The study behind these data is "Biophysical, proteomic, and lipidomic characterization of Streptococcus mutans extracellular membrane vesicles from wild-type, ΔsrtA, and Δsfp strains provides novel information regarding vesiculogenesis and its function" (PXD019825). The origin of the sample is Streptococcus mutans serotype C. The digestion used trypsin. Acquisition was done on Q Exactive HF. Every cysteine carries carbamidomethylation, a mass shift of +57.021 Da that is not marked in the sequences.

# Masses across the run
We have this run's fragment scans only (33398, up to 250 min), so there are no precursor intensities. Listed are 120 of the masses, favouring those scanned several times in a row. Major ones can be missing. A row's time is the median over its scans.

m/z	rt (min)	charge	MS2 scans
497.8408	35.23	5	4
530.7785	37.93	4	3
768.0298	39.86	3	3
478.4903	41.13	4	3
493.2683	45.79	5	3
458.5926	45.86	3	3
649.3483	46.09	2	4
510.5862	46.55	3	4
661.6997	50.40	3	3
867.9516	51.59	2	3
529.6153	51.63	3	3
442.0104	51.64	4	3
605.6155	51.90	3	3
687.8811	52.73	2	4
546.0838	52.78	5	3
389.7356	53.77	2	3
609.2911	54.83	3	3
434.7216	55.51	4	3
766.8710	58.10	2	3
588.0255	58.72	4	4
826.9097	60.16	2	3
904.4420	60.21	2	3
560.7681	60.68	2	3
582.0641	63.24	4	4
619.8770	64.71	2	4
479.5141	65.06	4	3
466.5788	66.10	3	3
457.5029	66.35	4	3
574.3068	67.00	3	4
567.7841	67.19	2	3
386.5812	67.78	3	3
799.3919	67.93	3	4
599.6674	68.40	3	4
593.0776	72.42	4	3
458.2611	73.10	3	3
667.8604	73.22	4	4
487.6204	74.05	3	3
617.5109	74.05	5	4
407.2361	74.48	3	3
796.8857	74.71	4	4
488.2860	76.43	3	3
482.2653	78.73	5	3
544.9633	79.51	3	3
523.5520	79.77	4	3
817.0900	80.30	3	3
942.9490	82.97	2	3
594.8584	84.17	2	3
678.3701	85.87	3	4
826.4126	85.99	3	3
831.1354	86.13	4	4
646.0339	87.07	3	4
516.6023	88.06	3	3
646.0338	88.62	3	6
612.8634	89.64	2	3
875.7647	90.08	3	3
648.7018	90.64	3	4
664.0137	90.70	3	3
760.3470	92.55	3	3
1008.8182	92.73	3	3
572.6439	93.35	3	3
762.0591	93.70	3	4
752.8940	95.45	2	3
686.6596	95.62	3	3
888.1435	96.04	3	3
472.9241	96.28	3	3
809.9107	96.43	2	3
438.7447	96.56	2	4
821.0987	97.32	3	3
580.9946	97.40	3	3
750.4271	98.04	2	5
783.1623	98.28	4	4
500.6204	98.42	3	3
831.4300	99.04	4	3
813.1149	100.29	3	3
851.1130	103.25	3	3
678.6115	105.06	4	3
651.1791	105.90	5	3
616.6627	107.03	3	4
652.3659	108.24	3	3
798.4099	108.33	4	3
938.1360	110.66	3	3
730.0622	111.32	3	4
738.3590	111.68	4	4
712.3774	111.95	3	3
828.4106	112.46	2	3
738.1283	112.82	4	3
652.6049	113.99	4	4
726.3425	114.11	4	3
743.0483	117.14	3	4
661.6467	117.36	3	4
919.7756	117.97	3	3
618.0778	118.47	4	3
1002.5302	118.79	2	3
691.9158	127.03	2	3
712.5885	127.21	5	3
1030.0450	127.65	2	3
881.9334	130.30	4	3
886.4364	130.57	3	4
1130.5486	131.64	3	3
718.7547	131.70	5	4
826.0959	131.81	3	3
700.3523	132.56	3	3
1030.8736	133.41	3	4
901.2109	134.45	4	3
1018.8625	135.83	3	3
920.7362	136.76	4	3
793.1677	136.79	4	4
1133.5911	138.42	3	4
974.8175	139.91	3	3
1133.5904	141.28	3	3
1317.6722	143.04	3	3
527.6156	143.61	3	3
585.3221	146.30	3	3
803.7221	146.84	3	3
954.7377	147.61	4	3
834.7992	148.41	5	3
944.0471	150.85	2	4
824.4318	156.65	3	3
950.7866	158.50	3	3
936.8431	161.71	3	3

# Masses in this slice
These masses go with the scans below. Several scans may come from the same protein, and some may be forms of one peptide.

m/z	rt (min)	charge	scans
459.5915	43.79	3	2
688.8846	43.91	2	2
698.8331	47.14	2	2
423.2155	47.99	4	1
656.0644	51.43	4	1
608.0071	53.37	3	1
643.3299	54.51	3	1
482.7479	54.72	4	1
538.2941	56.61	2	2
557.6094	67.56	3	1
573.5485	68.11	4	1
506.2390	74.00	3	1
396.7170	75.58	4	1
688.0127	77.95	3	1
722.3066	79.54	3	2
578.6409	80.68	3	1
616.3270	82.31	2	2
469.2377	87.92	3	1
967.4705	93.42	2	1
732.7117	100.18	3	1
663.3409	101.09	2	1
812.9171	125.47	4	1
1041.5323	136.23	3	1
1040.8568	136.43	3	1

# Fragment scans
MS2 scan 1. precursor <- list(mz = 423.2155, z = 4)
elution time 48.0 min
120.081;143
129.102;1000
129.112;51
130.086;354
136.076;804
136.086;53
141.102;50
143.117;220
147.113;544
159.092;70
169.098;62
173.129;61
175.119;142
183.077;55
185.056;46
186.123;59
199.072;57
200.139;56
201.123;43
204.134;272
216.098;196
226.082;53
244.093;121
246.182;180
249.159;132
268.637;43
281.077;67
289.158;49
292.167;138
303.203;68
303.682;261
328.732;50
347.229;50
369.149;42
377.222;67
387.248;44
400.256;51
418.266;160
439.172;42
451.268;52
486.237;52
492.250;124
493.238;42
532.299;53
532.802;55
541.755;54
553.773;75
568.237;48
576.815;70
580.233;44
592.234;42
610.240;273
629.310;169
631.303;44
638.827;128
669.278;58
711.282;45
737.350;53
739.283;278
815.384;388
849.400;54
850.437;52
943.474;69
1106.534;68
Possible identities:
1. VNEAGIYKWHDMVK (confidence 99%)
Source protein: Glutamate--tRNA ligase (gltX, Q8DVX9)
Explained peaks:
y1-H2O	129.102
y1-NH3	130.086
immonium Y	136.076
y1	147.113
immonium W	159.092
a2	186.123
y2	246.182
y3	377.222
internal WHD	439.172
y4	492.250
y8^2	553.773
y5	629.310
y10^2	638.827
y6	815.384
y7	943.474
y8	1106.534

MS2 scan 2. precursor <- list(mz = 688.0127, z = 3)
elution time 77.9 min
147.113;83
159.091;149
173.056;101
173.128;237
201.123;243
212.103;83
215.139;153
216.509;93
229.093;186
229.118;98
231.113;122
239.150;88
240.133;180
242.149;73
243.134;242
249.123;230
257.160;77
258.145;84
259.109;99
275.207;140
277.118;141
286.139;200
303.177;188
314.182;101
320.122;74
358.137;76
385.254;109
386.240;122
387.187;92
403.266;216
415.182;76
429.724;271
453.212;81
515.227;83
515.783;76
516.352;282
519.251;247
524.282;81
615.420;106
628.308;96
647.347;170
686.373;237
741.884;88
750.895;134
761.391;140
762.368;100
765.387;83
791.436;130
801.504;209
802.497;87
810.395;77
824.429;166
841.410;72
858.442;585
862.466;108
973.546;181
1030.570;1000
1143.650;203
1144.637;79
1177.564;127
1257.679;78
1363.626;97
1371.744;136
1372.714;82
Possible identities:
1. GDIEFEGGNIGGDWVIQKK (confidence 99%)
Source protein: Glutamate--tRNA ligase (gltX, Q8DVX9)
Explained peaks:
y1	147.113
immonium W	159.091
b2	173.056
internal IE-CO	215.139
internal GGN	229.093
internal DI	229.118
internal IQ	242.149
internal IE	243.134
internal EF-CO	249.123
internal QK	257.160
a3	258.145
internal EF-H2O	259.109
y2	275.207
internal EF	277.118
b3	286.139
internal EGGN	358.137
y3-H2O	385.254
y3-NH3	386.240
a4	387.187
y3	403.266
b4	415.182
y9^2	515.783
y4	516.352
y5	615.420
y13^2	686.373
y14-H2O^2	741.884
y14^2	750.895
y6	801.504
y15^2	824.429
y8	973.546
y9	1030.570
y10	1143.650
y13	1371.744
Probably mixed in: VTTDQNHFSGGTSIEQLKQWFGDPNKSEQR [z=5] - b2 201.123, y2 303.177, y4 519.251, y5 647.347, y6 761.391, y7 858.442, y10 1177.564

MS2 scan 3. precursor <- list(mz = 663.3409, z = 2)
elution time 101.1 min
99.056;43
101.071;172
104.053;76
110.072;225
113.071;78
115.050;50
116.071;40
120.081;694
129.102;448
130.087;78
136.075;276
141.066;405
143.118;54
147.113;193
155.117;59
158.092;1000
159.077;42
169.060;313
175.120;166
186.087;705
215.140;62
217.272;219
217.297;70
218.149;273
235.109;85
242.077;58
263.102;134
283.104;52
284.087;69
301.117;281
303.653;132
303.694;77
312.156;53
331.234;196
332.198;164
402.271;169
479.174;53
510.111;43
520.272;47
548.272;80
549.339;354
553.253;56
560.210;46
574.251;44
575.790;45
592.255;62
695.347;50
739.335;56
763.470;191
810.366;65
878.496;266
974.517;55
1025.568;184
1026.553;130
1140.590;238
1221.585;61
Possible identities:
1. NADFDTIFALAK (confidence 99%)
Source protein: Glutamate--tRNA ligase (gltX, Q8DVX9)
Explained peaks:
immonium F	120.081
y1-H2O	129.102
y1-NH3	130.087
y1	147.113
a2	158.092
b2-NH3	169.060
b2	186.087
internal TI	215.140
y2	218.149
internal DF-CO	235.109
internal DF	263.102
b3-H2O	283.104
b3-NH3	284.087
b3	301.117
y3	331.234
internal IFA	332.198
y4	402.271
internal DFDT	479.174
y5	549.339
y7	763.470
y8	878.496
y9	1025.568
y10	1140.590

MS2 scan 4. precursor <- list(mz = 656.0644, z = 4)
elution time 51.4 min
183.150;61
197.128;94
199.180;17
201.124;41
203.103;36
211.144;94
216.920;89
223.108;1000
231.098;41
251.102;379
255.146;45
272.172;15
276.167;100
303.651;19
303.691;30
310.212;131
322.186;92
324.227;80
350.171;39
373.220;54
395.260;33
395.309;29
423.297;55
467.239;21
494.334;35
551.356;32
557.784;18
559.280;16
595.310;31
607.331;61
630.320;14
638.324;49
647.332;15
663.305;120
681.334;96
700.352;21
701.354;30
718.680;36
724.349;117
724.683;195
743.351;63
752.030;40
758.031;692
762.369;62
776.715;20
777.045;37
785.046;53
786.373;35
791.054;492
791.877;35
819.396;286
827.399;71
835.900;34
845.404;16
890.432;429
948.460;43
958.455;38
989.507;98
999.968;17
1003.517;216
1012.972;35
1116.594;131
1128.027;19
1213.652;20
Possible identities:
1. SYVTEEELAAERERQEAAGETPR (confidence 99%)
Source protein: Glutamate--tRNA ligase (gltX, Q8DVX9)
Explained peaks:
internal VT	201.124
internal TE-CO	203.103
a2	223.108
internal TE	231.098
b2	251.102
y2-NH3	255.146
y2	272.172
b3	350.171
y3	373.220
y12^3	467.239
y10^2	557.784
y5	559.280
y16^3	595.310
y6	630.320
y17^3	638.324
y18^3	681.334
y12^2	700.352
y7	701.354
y19^3	724.349
y19^3 isotope	724.683
y20^3	758.031
y21^3	791.054
y14-NH3^2	791.877
y15-NH3^2	827.399
y15^2	835.900
y22^3	845.404
y17-NH3^2	948.460
y9	958.455
y18-NH3^2	1012.972
y20-NH3^2	1128.027
Probably mixed in: VPLIAGVGTNDTR [z=2] - b2 197.128, y2 276.167, b3 310.212, b4 423.297, b5 494.334, b6 551.356, y6 663.305, y7 762.369, y8 819.396, y9 890.432, y10 1003.517, y11 1116.594, y12 1213.652

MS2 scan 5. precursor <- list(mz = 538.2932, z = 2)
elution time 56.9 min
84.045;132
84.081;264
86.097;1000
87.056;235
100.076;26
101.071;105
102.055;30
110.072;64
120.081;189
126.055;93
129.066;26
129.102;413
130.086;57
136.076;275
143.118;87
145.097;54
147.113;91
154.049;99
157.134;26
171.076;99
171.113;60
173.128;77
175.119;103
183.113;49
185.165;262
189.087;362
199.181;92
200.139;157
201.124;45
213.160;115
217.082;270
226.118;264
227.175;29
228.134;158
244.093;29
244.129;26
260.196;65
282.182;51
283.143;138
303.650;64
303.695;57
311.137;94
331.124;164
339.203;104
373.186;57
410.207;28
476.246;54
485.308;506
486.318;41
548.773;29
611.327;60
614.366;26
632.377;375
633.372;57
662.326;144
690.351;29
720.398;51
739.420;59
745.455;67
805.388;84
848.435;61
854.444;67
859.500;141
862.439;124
Possible identities:
1. SENIFPQIK (confidence 99%)
Source protein: Glutamate--tRNA ligase (gltX, Q8DVX9)
Explained peaks:
immonium E-H2O	84.045
immonium K-NH3	84.081
immonium L/I	86.097
immonium N	87.056
immonium Q	101.071
immonium E	102.055
immonium F	120.081
y1-H2O	129.102
y1-NH3	130.086
y1	147.113
a2	189.087
b2	217.082
y2	260.196
b3	331.124
internal PQI	339.203
internal FPQ	373.186
y4	485.308
y5	632.377
y6	745.455
y7	859.500

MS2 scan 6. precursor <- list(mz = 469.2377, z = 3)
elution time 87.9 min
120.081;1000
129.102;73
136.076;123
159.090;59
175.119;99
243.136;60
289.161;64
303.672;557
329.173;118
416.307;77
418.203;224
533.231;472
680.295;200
Possible identities:
1. QELIELFDENR (confidence 99%)
Source protein: Glutamate--tRNA ligase (gltX, Q8DVX9)
Explained peaks:
immonium F	120.081
y1	175.119
y2	289.161
y3	418.203
y4	533.231
y5	680.295

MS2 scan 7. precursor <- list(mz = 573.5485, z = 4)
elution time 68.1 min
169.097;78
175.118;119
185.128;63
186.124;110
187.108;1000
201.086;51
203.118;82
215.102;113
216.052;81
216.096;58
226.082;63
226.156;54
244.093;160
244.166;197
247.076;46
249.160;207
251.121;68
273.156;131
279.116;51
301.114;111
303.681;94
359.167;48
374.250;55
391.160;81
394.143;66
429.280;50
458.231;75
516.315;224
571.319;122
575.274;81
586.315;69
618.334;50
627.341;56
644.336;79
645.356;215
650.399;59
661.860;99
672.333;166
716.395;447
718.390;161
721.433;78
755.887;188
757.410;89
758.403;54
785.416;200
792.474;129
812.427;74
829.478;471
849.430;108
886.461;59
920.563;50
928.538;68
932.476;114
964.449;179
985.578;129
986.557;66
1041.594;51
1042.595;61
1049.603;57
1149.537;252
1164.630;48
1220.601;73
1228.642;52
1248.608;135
Possible identities:
1. YINEFLGMSADEKAAYIAKR at M+1 (confidence 95%)
Source protein: Glutamate--tRNA ligase (gltX, Q8DVX9)
Explained peaks:
y1	175.118
a2	249.160
y3	374.250
y11^2	618.334
y5	650.399
y12^2	661.860
y6	721.433
y14^2	755.887
y7	792.474
y15^2	812.427
y8	920.563
y9	1049.603
y10	1164.630

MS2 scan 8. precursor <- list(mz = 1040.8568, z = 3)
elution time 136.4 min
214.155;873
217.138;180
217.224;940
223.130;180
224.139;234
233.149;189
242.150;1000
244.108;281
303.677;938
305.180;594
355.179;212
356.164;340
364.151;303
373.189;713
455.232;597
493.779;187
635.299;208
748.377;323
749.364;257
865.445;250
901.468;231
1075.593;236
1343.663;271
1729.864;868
Possible identities:
1. QLMVYEALGWEAPAFAHMTLIINSETGK (confidence 90%)
Source protein: Glutamate--tRNA ligase (gltX, Q8DVX9)
Explained peaks:
a2	214.155
b2-H2O	224.139
b2	242.150
internal GW	244.108
y3	305.180
b3-H2O	355.179
b3-NH3	356.164
b3	373.189
b4-NH3	455.232
y6	635.299
y7	748.377
y16^2	865.445
y10	1075.593
y16	1729.864

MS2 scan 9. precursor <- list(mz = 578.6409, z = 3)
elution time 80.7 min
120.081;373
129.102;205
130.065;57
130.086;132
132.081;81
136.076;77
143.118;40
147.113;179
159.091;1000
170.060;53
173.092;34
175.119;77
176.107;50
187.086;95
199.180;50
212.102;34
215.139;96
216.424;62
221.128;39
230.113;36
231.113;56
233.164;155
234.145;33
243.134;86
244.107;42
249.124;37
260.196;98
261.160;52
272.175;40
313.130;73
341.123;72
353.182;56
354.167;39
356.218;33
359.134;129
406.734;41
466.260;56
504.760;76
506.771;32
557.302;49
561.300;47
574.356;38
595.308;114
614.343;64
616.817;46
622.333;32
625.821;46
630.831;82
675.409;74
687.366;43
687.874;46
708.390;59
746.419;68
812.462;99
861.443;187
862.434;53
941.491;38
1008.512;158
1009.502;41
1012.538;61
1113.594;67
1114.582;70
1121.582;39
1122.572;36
Compared with scan 6, the neutral mass is about 328.21 Da heavier. Moved by the same mass: scan 6's y3 to 746.419 (y6 here), y4 to 861.443 (y7 here), y5 to 1008.512 (y8 here).
Possible identities:
1. QELIELFDENRLSK (confidence 99%)
Source protein: Glutamate--tRNA ligase (gltX, Q8DVX9)
Explained peaks:
immonium F	120.081
y1-H2O	129.102
y1-NH3	130.086
y1	147.113
a2	230.113
y2	234.145
b3-H2O	353.182
b3-NH3	354.167
internal ELI	356.218
b4-H2O	466.260
y8^2	504.760
y9^2	561.300
b5-H2O	595.308
y10-H2O^2	616.817
y10^2	625.821
b6-H2O	708.390
y6	746.419
y7	861.443
y8	1008.512
y9	1121.582

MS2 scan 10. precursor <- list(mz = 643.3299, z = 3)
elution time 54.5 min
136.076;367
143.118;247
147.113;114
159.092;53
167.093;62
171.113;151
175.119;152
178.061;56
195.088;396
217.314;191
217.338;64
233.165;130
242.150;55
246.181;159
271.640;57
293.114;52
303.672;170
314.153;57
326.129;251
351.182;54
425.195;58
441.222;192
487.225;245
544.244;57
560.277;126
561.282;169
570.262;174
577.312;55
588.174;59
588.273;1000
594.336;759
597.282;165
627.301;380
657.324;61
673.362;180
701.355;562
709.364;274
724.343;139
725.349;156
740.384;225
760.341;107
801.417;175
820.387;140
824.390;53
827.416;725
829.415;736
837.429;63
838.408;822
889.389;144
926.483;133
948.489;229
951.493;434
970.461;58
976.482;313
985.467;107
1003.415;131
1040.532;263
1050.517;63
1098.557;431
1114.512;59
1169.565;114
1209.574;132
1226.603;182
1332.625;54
Possible identities:
1. RDTNTLQFIEDYRQK at M+1 (confidence 99%)
Source protein: Glutamate--tRNA ligase (gltX, Q8DVX9)
Explained peaks:
immonium Y	136.076
y1	147.113
internal LQ	242.150
b6^2	351.182
b4	487.225
a5	560.277
a5 isotope	561.282
b5-H2O	570.262
y4-NH3	577.312
b5	588.273
y4	594.336
a6	673.362
b6	701.355
y5	709.364
a7	801.417
y6-H2O	820.387
b7	829.415
y6	838.408
a8	948.489
y7	951.493
b8	976.482
y8	1098.557
y9	1226.603

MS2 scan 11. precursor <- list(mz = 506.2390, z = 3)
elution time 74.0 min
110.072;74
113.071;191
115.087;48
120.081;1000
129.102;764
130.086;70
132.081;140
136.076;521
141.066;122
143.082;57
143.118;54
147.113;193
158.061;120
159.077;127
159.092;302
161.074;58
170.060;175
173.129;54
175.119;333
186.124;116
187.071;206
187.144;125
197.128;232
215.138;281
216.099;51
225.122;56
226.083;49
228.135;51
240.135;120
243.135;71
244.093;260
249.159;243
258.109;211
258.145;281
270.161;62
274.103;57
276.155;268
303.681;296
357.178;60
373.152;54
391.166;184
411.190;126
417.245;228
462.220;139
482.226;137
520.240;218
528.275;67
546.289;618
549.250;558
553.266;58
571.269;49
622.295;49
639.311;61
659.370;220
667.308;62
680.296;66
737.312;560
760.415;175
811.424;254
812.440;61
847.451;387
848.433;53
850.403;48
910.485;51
Possible identities:
1. YINEFLGMSADEK (confidence 99%)
Source protein: Glutamate--tRNA ligase (gltX, Q8DVX9)
Explained peaks:
immonium F	120.081
y1-H2O	129.102
y1-NH3	130.086
immonium Y	136.076
y1	147.113
a2	249.159
y2-H2O	258.145
internal SAD	274.103
y2	276.155
internal INE	357.178
y4	462.220
b4	520.240
y5	549.250
a5	639.311
b5	667.308
y6	680.296
y7	737.312
y8	850.403
Probably mixed in: ELADAAVSTIEIER [z=3] - y1 175.119, b2 243.135, y3 417.245, y4 546.289, b6 571.269, y5 659.370, y6 760.415, y7 847.451

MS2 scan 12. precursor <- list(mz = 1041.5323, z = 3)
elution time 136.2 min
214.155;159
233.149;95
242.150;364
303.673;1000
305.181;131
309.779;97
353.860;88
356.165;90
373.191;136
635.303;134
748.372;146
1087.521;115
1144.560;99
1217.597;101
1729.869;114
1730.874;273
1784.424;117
Possible identities:
1. QLMVYEALGWEAPAFAHMTLIINSETGK at M+2 (confidence 60%)
Source protein: Glutamate--tRNA ligase (gltX, Q8DVX9), if the peptide is right
Explained peaks:
a2	214.155
b2	242.150
y3	305.181
b3-NH3	356.165
b3	373.191
y6	635.303
y7	748.372
y16	1729.869
y16 isotope	1730.874

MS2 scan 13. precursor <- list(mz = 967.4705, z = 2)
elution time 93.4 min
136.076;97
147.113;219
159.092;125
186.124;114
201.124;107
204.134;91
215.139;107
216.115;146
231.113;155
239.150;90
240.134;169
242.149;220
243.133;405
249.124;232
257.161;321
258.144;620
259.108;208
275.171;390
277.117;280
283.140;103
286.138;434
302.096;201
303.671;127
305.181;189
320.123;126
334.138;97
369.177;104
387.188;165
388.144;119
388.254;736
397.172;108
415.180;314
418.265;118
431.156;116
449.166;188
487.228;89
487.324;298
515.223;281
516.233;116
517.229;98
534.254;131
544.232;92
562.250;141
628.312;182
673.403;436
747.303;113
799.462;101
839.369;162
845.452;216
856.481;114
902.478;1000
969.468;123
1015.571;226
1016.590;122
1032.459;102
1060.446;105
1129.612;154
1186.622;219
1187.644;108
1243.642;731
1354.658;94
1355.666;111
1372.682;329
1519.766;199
Relative to scan 2, the neutral mass is about 128.09 Da lighter. The peaks in common include scan 2's b3, b4 and y1. Moved by the same mass: that scan's y3 to 275.171 (y2 here), y4 to 388.254 (y3 here), y5 to 487.324 (y4 here), y6 to 673.403 (y5 here), y8 to 845.452 (y7 here).
Possible identities:
1. GDIEFEGGNIGGDWVIQK (confidence 99%)
Source protein: Glutamate--tRNA ligase (gltX, Q8DVX9)
Explained peaks:
y1	147.113
immonium W	159.092
internal IE-CO	215.139
internal IQ	242.149
internal IE	243.133
internal EF-CO	249.124
y2-H2O	257.161
a3	258.144
internal EF-H2O	259.108
y2	275.171
internal EF	277.117
b3	286.138
internal FEG	334.138
a4	387.188
y3	388.254
b4-H2O	397.172
b4	415.180
y4	487.324
a5	534.254
b5-H2O	544.232
b5	562.250
y5	673.403
y7	845.452
y8	902.478
b10	1032.459
y10	1129.612
y11	1186.622
y12	1243.642
y13-H2O	1354.658
y13-NH3	1355.666
y13	1372.682
y14	1519.766

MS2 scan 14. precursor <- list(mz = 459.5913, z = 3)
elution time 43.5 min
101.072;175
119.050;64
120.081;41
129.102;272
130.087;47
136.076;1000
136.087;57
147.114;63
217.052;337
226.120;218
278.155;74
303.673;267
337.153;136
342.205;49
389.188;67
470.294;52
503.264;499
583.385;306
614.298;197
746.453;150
Possible identities:
1. KLVELYQPQMK (confidence 99%)
Source protein: Glutamate--tRNA ligase (gltX, Q8DVX9)
Explained peaks:
immonium Q	101.072
y1-H2O	129.102
y1-NH3	130.087
immonium Y	136.076
y1	147.114
internal QP	226.120
y2	278.155
internal LVE	342.205
y3-NH3	389.188
b4	470.294
y4	503.264
b5	583.385
y5-NH3	614.298
b6	746.453

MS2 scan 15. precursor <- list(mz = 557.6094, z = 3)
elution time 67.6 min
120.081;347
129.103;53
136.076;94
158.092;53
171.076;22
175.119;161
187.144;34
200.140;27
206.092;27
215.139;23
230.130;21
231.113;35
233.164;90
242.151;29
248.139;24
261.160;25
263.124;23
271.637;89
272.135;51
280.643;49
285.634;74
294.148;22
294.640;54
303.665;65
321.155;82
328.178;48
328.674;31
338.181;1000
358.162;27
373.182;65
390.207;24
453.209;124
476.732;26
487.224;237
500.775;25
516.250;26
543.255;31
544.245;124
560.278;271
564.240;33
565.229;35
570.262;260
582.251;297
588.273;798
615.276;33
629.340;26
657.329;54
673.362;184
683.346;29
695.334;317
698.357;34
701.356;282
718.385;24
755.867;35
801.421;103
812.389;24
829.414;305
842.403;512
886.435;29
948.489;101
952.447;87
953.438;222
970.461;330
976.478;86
Possible identities:
1. RDTNTLQFIEDYR (confidence 99%)
Source protein: Glutamate--tRNA ligase (gltX, Q8DVX9)
Explained peaks:
immonium F	120.081
immonium Y	136.076
y1-NH3	158.092
y1	175.119
internal TL-CO	187.144
internal TL	215.139
internal FI-CO	233.164
internal LQ	242.151
internal FI	261.160
b2	272.135
b5-H2O^2	285.634
b5^2	294.640
y2-NH3	321.155
y2	338.181
internal IED	358.162
b3	373.182
y3	453.209
y7-H2O^2	476.732
b4	487.224
a5	560.278
y4-H2O	564.240
y4-NH3	565.229
b5-H2O	570.262
y4	582.251
b5	588.273
a6	673.362
b6-H2O	683.346
y5	695.334
b6	701.356
a7	801.421
b7-NH3	812.389
b7	829.414
y6	842.403
a8	948.489
y7-H2O	952.447
y7-NH3	953.438
y7	970.461
b8	976.478

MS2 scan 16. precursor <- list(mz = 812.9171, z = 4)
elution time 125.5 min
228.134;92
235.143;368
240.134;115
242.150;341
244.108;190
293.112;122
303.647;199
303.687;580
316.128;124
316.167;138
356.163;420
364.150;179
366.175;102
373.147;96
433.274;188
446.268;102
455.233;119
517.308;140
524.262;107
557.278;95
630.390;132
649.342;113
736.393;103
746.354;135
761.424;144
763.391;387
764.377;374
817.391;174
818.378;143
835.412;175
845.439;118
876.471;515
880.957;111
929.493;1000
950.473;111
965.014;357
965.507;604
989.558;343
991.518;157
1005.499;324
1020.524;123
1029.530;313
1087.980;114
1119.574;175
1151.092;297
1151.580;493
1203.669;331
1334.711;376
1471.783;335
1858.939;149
Relative to scan 8, this peptide measures about 128.09 Da heavier. Shared peaks include that scan's b2. Moved by the same mass, divided by the ion's charge: that scan's y3 to 433.274 (y4 here), y6 to 763.391 (y7 here), y7 to 876.471 (y8 here), y10 to 1203.669 (y11 here), y16^2 to 929.493 (y17^2 here).
Possible identities:
1. QLMVYEALGWEAPAFAHMTLIINSETGKK (confidence 99%)
Source protein: Glutamate--tRNA ligase (gltX, Q8DVX9)
Explained peaks:
internal IN	228.134
internal APA	240.134
b2	242.150
internal GW	244.108
internal YE	293.112
internal WE	316.128
y6-H2O^2	316.167
b3-NH3	356.163
internal YEA	364.150
internal GWE	373.147
y4	433.274
b4-NH3	455.233
y6	649.342
y13^2	736.393
b6-H2O	746.354
y7	763.391
b6	764.377
b7-H2O	817.391
b7-NH3	818.378
b7	835.412
y15^2	845.439
y8	876.471
y16^2	880.957
y17^2	929.493
y18^2	965.014
y9	989.558
b9	1005.499
y19-H2O^2	1020.524
y19^2	1029.530
y21^2	1151.092
y11	1203.669
y12	1334.711
y13	1471.783

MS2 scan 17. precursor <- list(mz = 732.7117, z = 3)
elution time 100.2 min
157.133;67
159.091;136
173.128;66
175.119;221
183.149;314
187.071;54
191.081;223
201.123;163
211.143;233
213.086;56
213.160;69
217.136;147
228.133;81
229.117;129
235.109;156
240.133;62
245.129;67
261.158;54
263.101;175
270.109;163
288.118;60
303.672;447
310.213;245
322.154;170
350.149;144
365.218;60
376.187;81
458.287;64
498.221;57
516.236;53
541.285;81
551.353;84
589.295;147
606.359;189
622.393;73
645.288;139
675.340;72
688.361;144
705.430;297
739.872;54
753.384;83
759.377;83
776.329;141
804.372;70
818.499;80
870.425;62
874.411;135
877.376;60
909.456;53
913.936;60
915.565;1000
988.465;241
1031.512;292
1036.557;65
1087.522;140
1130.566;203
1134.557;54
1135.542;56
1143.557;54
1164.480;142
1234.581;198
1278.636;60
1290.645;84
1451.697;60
Possible identities:
1. EEKEFMTGETVPIVLQAFK (confidence 90%)
Source protein: a variant or close relative of Glutamate--tRNA ligase (gltX, Q8DVX9)
Explained peaks:
internal TGE-H2O	270.109
internal TGE	288.118
internal VPI	310.213
y3	365.218
y8^2	458.287
b4-H2O	498.221
internal PIVLQ	551.353
y5	606.359
internal PIVLQA	622.393
b5-H2O	645.288
y6	705.430
b6-H2O	776.329
b7-H2O	877.376
y8	915.565
b10-H2O	1164.480
Probably mixed in: YWASLGDGIFVNDAFGTAHR [z=3] - y1 175.119, b2 350.149, y5 541.285, y8 874.411, y9 988.465, y10 1087.522

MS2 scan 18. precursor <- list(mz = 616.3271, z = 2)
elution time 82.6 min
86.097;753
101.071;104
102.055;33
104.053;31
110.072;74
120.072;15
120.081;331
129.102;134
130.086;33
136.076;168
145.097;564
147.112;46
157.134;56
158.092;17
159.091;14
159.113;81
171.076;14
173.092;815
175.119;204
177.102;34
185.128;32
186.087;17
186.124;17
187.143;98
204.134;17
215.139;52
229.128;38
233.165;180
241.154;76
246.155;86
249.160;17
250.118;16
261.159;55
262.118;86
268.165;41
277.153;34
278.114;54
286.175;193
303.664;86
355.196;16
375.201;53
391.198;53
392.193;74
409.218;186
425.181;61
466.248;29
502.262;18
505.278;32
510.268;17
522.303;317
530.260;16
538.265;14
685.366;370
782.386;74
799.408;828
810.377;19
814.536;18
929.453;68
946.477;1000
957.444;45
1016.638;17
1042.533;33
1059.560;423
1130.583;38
Possible identities:
1. TALFNYLYAR (confidence 99%)
Source protein: Glutamate--tRNA ligase (gltX, Q8DVX9)
Explained peaks:
immonium L/I	86.097
immonium F	120.081
immonium Y	136.076
a2	145.097
internal AL-CO	157.134
y1-NH3	158.092
b2	173.092
y1	175.119
internal AL	185.128
y2-NH3	229.128
internal LF-CO	233.165
y2	246.155
internal YL-CO	249.160
internal NY-CO	250.118
internal LF	261.159
internal FN	262.118
b3-H2O	268.165
internal YL	277.153
internal NY	278.114
b3	286.175
internal LFN	375.201
internal NYL	391.198
y3-NH3	392.193
y3	409.218
internal FNY	425.181
y4-NH3	505.278
y4	522.303
b5-NH3	530.260
internal LFNY	538.265
y5	685.366
y6-NH3	782.386
y6	799.408
y7-NH3	929.453
y7	946.477
y8-NH3	1042.533
y8	1059.560

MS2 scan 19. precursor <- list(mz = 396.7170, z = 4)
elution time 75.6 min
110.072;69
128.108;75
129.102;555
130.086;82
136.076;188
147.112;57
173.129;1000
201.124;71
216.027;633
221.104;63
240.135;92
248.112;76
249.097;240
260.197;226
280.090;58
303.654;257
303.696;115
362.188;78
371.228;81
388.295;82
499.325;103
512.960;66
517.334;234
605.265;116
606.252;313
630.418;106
Possible identities:
1. SIQHLEDMLEKLK (confidence 99%)
Source protein: Glutamate--tRNA ligase (gltX, Q8DVX9)
Explained peaks:
immonium H	110.072
y1-H2O	129.102
y1-NH3	130.086
y1	147.112
a2	173.129
b2	201.124
y2	260.197
internal LEK	371.228
y3	388.295
y4-H2O	499.325
y4	517.334
y5	630.418

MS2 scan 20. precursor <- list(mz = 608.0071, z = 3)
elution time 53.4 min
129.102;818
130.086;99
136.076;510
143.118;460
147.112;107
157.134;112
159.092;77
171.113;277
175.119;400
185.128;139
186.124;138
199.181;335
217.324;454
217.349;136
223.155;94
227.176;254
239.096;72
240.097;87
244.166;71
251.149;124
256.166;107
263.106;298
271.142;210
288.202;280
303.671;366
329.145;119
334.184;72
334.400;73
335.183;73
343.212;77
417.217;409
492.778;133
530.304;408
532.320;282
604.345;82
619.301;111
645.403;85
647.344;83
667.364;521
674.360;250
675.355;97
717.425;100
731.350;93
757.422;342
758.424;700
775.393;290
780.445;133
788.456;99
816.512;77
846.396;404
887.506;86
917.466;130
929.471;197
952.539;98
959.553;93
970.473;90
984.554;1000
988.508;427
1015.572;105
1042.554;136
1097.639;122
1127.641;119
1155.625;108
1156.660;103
Possible identities:
1. VRYAPSPTGLLHIGNAR (confidence 90%)
Source protein: Glutamate--tRNA ligase (gltX, Q8DVX9)
Explained peaks:
immonium Y	136.076
y1	175.119
y6^2	334.184
y4	417.217
y5	530.304
y6	667.364
b6	674.360
y7	780.445
b9	929.471
b10	1042.554

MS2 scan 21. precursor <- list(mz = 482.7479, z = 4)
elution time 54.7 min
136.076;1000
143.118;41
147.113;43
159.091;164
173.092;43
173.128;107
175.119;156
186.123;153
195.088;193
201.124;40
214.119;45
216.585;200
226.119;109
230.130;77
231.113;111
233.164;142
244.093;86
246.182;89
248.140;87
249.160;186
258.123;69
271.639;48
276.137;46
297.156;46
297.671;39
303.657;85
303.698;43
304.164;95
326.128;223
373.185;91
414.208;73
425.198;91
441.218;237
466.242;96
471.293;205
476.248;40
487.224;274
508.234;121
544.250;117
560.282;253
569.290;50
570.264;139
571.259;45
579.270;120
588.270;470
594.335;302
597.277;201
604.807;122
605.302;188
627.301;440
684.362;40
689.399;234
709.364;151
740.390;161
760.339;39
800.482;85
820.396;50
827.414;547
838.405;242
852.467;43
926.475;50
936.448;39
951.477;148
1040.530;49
Possible identities:
1. RDTNTLQFIEDYRQK at M+1 (confidence 99%)
Source protein: Glutamate--tRNA ligase (gltX, Q8DVX9)
Explained peaks:
immonium Y	136.076
y1	147.113
y4^2	297.671
b3	373.185
y7^2	476.248
b4	487.224
a5	560.282
b5-H2O	570.264
b5	588.270
y4	594.335
y9-H2O^2	604.807
y9-NH3^2	605.302
y5	709.364
y6-H2O	820.396
y6	838.405
y7	951.477

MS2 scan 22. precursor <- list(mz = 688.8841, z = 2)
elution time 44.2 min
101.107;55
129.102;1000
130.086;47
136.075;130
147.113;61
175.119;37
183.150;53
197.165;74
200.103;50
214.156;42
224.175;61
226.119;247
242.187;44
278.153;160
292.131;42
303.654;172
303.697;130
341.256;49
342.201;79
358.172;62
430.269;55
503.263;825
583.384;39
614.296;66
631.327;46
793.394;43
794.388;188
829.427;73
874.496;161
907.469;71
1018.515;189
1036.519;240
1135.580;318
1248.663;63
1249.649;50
The same neutral mass as scan 14, at another charge. The peaks in common include scan 14's b5, y1, y2 and y4.
Possible identities:
1. KLVELYQPQMK (confidence 99%)
Source protein: Glutamate--tRNA ligase (gltX, Q8DVX9)
Explained peaks:
a1	101.107
y1-H2O	129.102
y1-NH3	130.086
immonium Y	136.075
y1	147.113
b2-H2O	224.175
internal QP	226.119
b2	242.187
y2	278.153
internal YQ	292.131
b3	341.256
internal LVE	342.201
y4	503.263
b5	583.384
y5-NH3	614.296
y5	631.327
y6	794.388
b7	874.496
y7	907.469
y8-H2O	1018.515
y8	1036.519
y9	1135.580
y10	1248.663

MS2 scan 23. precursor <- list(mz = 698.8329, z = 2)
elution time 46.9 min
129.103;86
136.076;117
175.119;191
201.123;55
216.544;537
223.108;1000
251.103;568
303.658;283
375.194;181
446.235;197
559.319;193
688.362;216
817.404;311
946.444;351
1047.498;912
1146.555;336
Possible identities:
1. SYVTEEELAAER (confidence 99%)
Source protein: Glutamate--tRNA ligase (gltX, Q8DVX9)
Explained peaks:
immonium Y	136.076
y1	175.119
internal VT	201.123
a2	223.108
b2	251.103
y3	375.194
y4	446.235
y5	559.319
y6	688.362
y7	817.404
y8	946.444
y9	1047.498
y10	1146.555

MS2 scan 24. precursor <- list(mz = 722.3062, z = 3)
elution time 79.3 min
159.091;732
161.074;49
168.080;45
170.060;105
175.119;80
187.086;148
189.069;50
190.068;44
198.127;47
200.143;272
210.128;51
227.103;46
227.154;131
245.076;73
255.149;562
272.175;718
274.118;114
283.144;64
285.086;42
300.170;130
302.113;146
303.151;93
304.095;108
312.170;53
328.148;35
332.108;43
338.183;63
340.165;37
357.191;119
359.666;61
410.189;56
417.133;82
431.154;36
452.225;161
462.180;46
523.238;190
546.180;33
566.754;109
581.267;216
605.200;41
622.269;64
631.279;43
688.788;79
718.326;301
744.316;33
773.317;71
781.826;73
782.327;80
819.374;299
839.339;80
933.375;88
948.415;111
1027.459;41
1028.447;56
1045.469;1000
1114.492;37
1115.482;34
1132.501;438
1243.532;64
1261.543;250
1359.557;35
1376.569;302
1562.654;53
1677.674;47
Possible identities:
1. WLGMDWDESPETHENYR (confidence 99%)
Source protein: Glutamate--tRNA ligase (gltX, Q8DVX9)
Explained peaks:
immonium W	159.091
internal GM-CO	161.074
y1	175.119
internal GM	189.069
internal PE	227.103
internal DE	245.076
a2	272.175
internal DW-CO	274.118
b2	300.170
internal DW	302.113
internal GMD	304.095
internal PET	328.148
internal DES	332.108
y2	338.183
b3	357.191
y5^2	359.666
y6^2	410.189
internal WDE	431.154
y3	452.225
y8^2	523.238
internal DWDE	546.180
y9^2	566.754
y4	581.267
y10-H2O^2	622.269
y10^2	631.279
y11^2	688.788
y5	718.326
y12-NH3^2	773.317
y12^2	781.826
y12^2 isotope	782.327
y6	819.374
y13^2	839.339
y15^2	933.375
y7	948.415
y8-H2O	1027.459
y8-NH3	1028.447
y8	1045.469
y9-H2O	1114.492
y9-NH3	1115.482
y9	1132.501
y10-H2O	1243.532
y10	1261.543
y11	1376.569
y12	1562.654
y13	1677.674

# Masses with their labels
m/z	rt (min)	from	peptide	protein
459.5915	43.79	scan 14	KLVELYQPQMK	gltX
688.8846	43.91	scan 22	KLVELYQPQMK	gltX
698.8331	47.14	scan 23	SYVTEEELAAER	gltX
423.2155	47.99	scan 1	VNEAGIYKWHDMVK	gltX
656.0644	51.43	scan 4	SYVTEEELAAERERQEAAGETPR	gltX
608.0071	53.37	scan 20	VRYAPSPTGLLHIGNAR	gltX
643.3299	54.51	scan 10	RDTNTLQFIEDYRQK at M+1	gltX
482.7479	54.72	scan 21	RDTNTLQFIEDYRQK at M+1	gltX
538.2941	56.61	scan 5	SENIFPQIK	gltX
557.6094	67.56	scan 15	RDTNTLQFIEDYR	gltX
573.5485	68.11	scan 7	YINEFLGMSADEKAAYIAKR at M+1	gltX
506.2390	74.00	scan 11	YINEFLGMSADEK	gltX
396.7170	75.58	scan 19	SIQHLEDMLEKLK	gltX
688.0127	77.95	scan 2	GDIEFEGGNIGGDWVIQKK	gltX
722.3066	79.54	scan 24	WLGMDWDESPETHENYR	gltX
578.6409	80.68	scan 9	QELIELFDENRLSK	gltX
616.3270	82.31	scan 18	TALFNYLYAR	gltX
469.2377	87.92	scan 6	QELIELFDENR	gltX
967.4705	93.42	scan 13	GDIEFEGGNIGGDWVIQK	gltX
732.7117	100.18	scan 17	EEKEFMTGETVPIVLQAFK	a variant or close relative of gltX
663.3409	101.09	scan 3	NADFDTIFALAK	gltX
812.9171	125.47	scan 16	QLMVYEALGWEAPAFAHMTLIINSETGKK	gltX
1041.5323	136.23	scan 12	QLMVYEALGWEAPAFAHMTLIINSETGK at M+2 (uncertain)	gltX, if the peptide is right
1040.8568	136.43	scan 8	QLMVYEALGWEAPAFAHMTLIINSETGK	gltX

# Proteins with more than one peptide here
- Scans 1, 2, 3, 4, 5, 6, 7, 8, 9, 10, 11, 13, 14, 15, 16, 17, 18, 19, 20, 21, 22, 23 and 24: 21 peptides of Glutamate--tRNA ligase (gltX, Q8DVX9) or of its close relatives. Scan 12 may belong here too.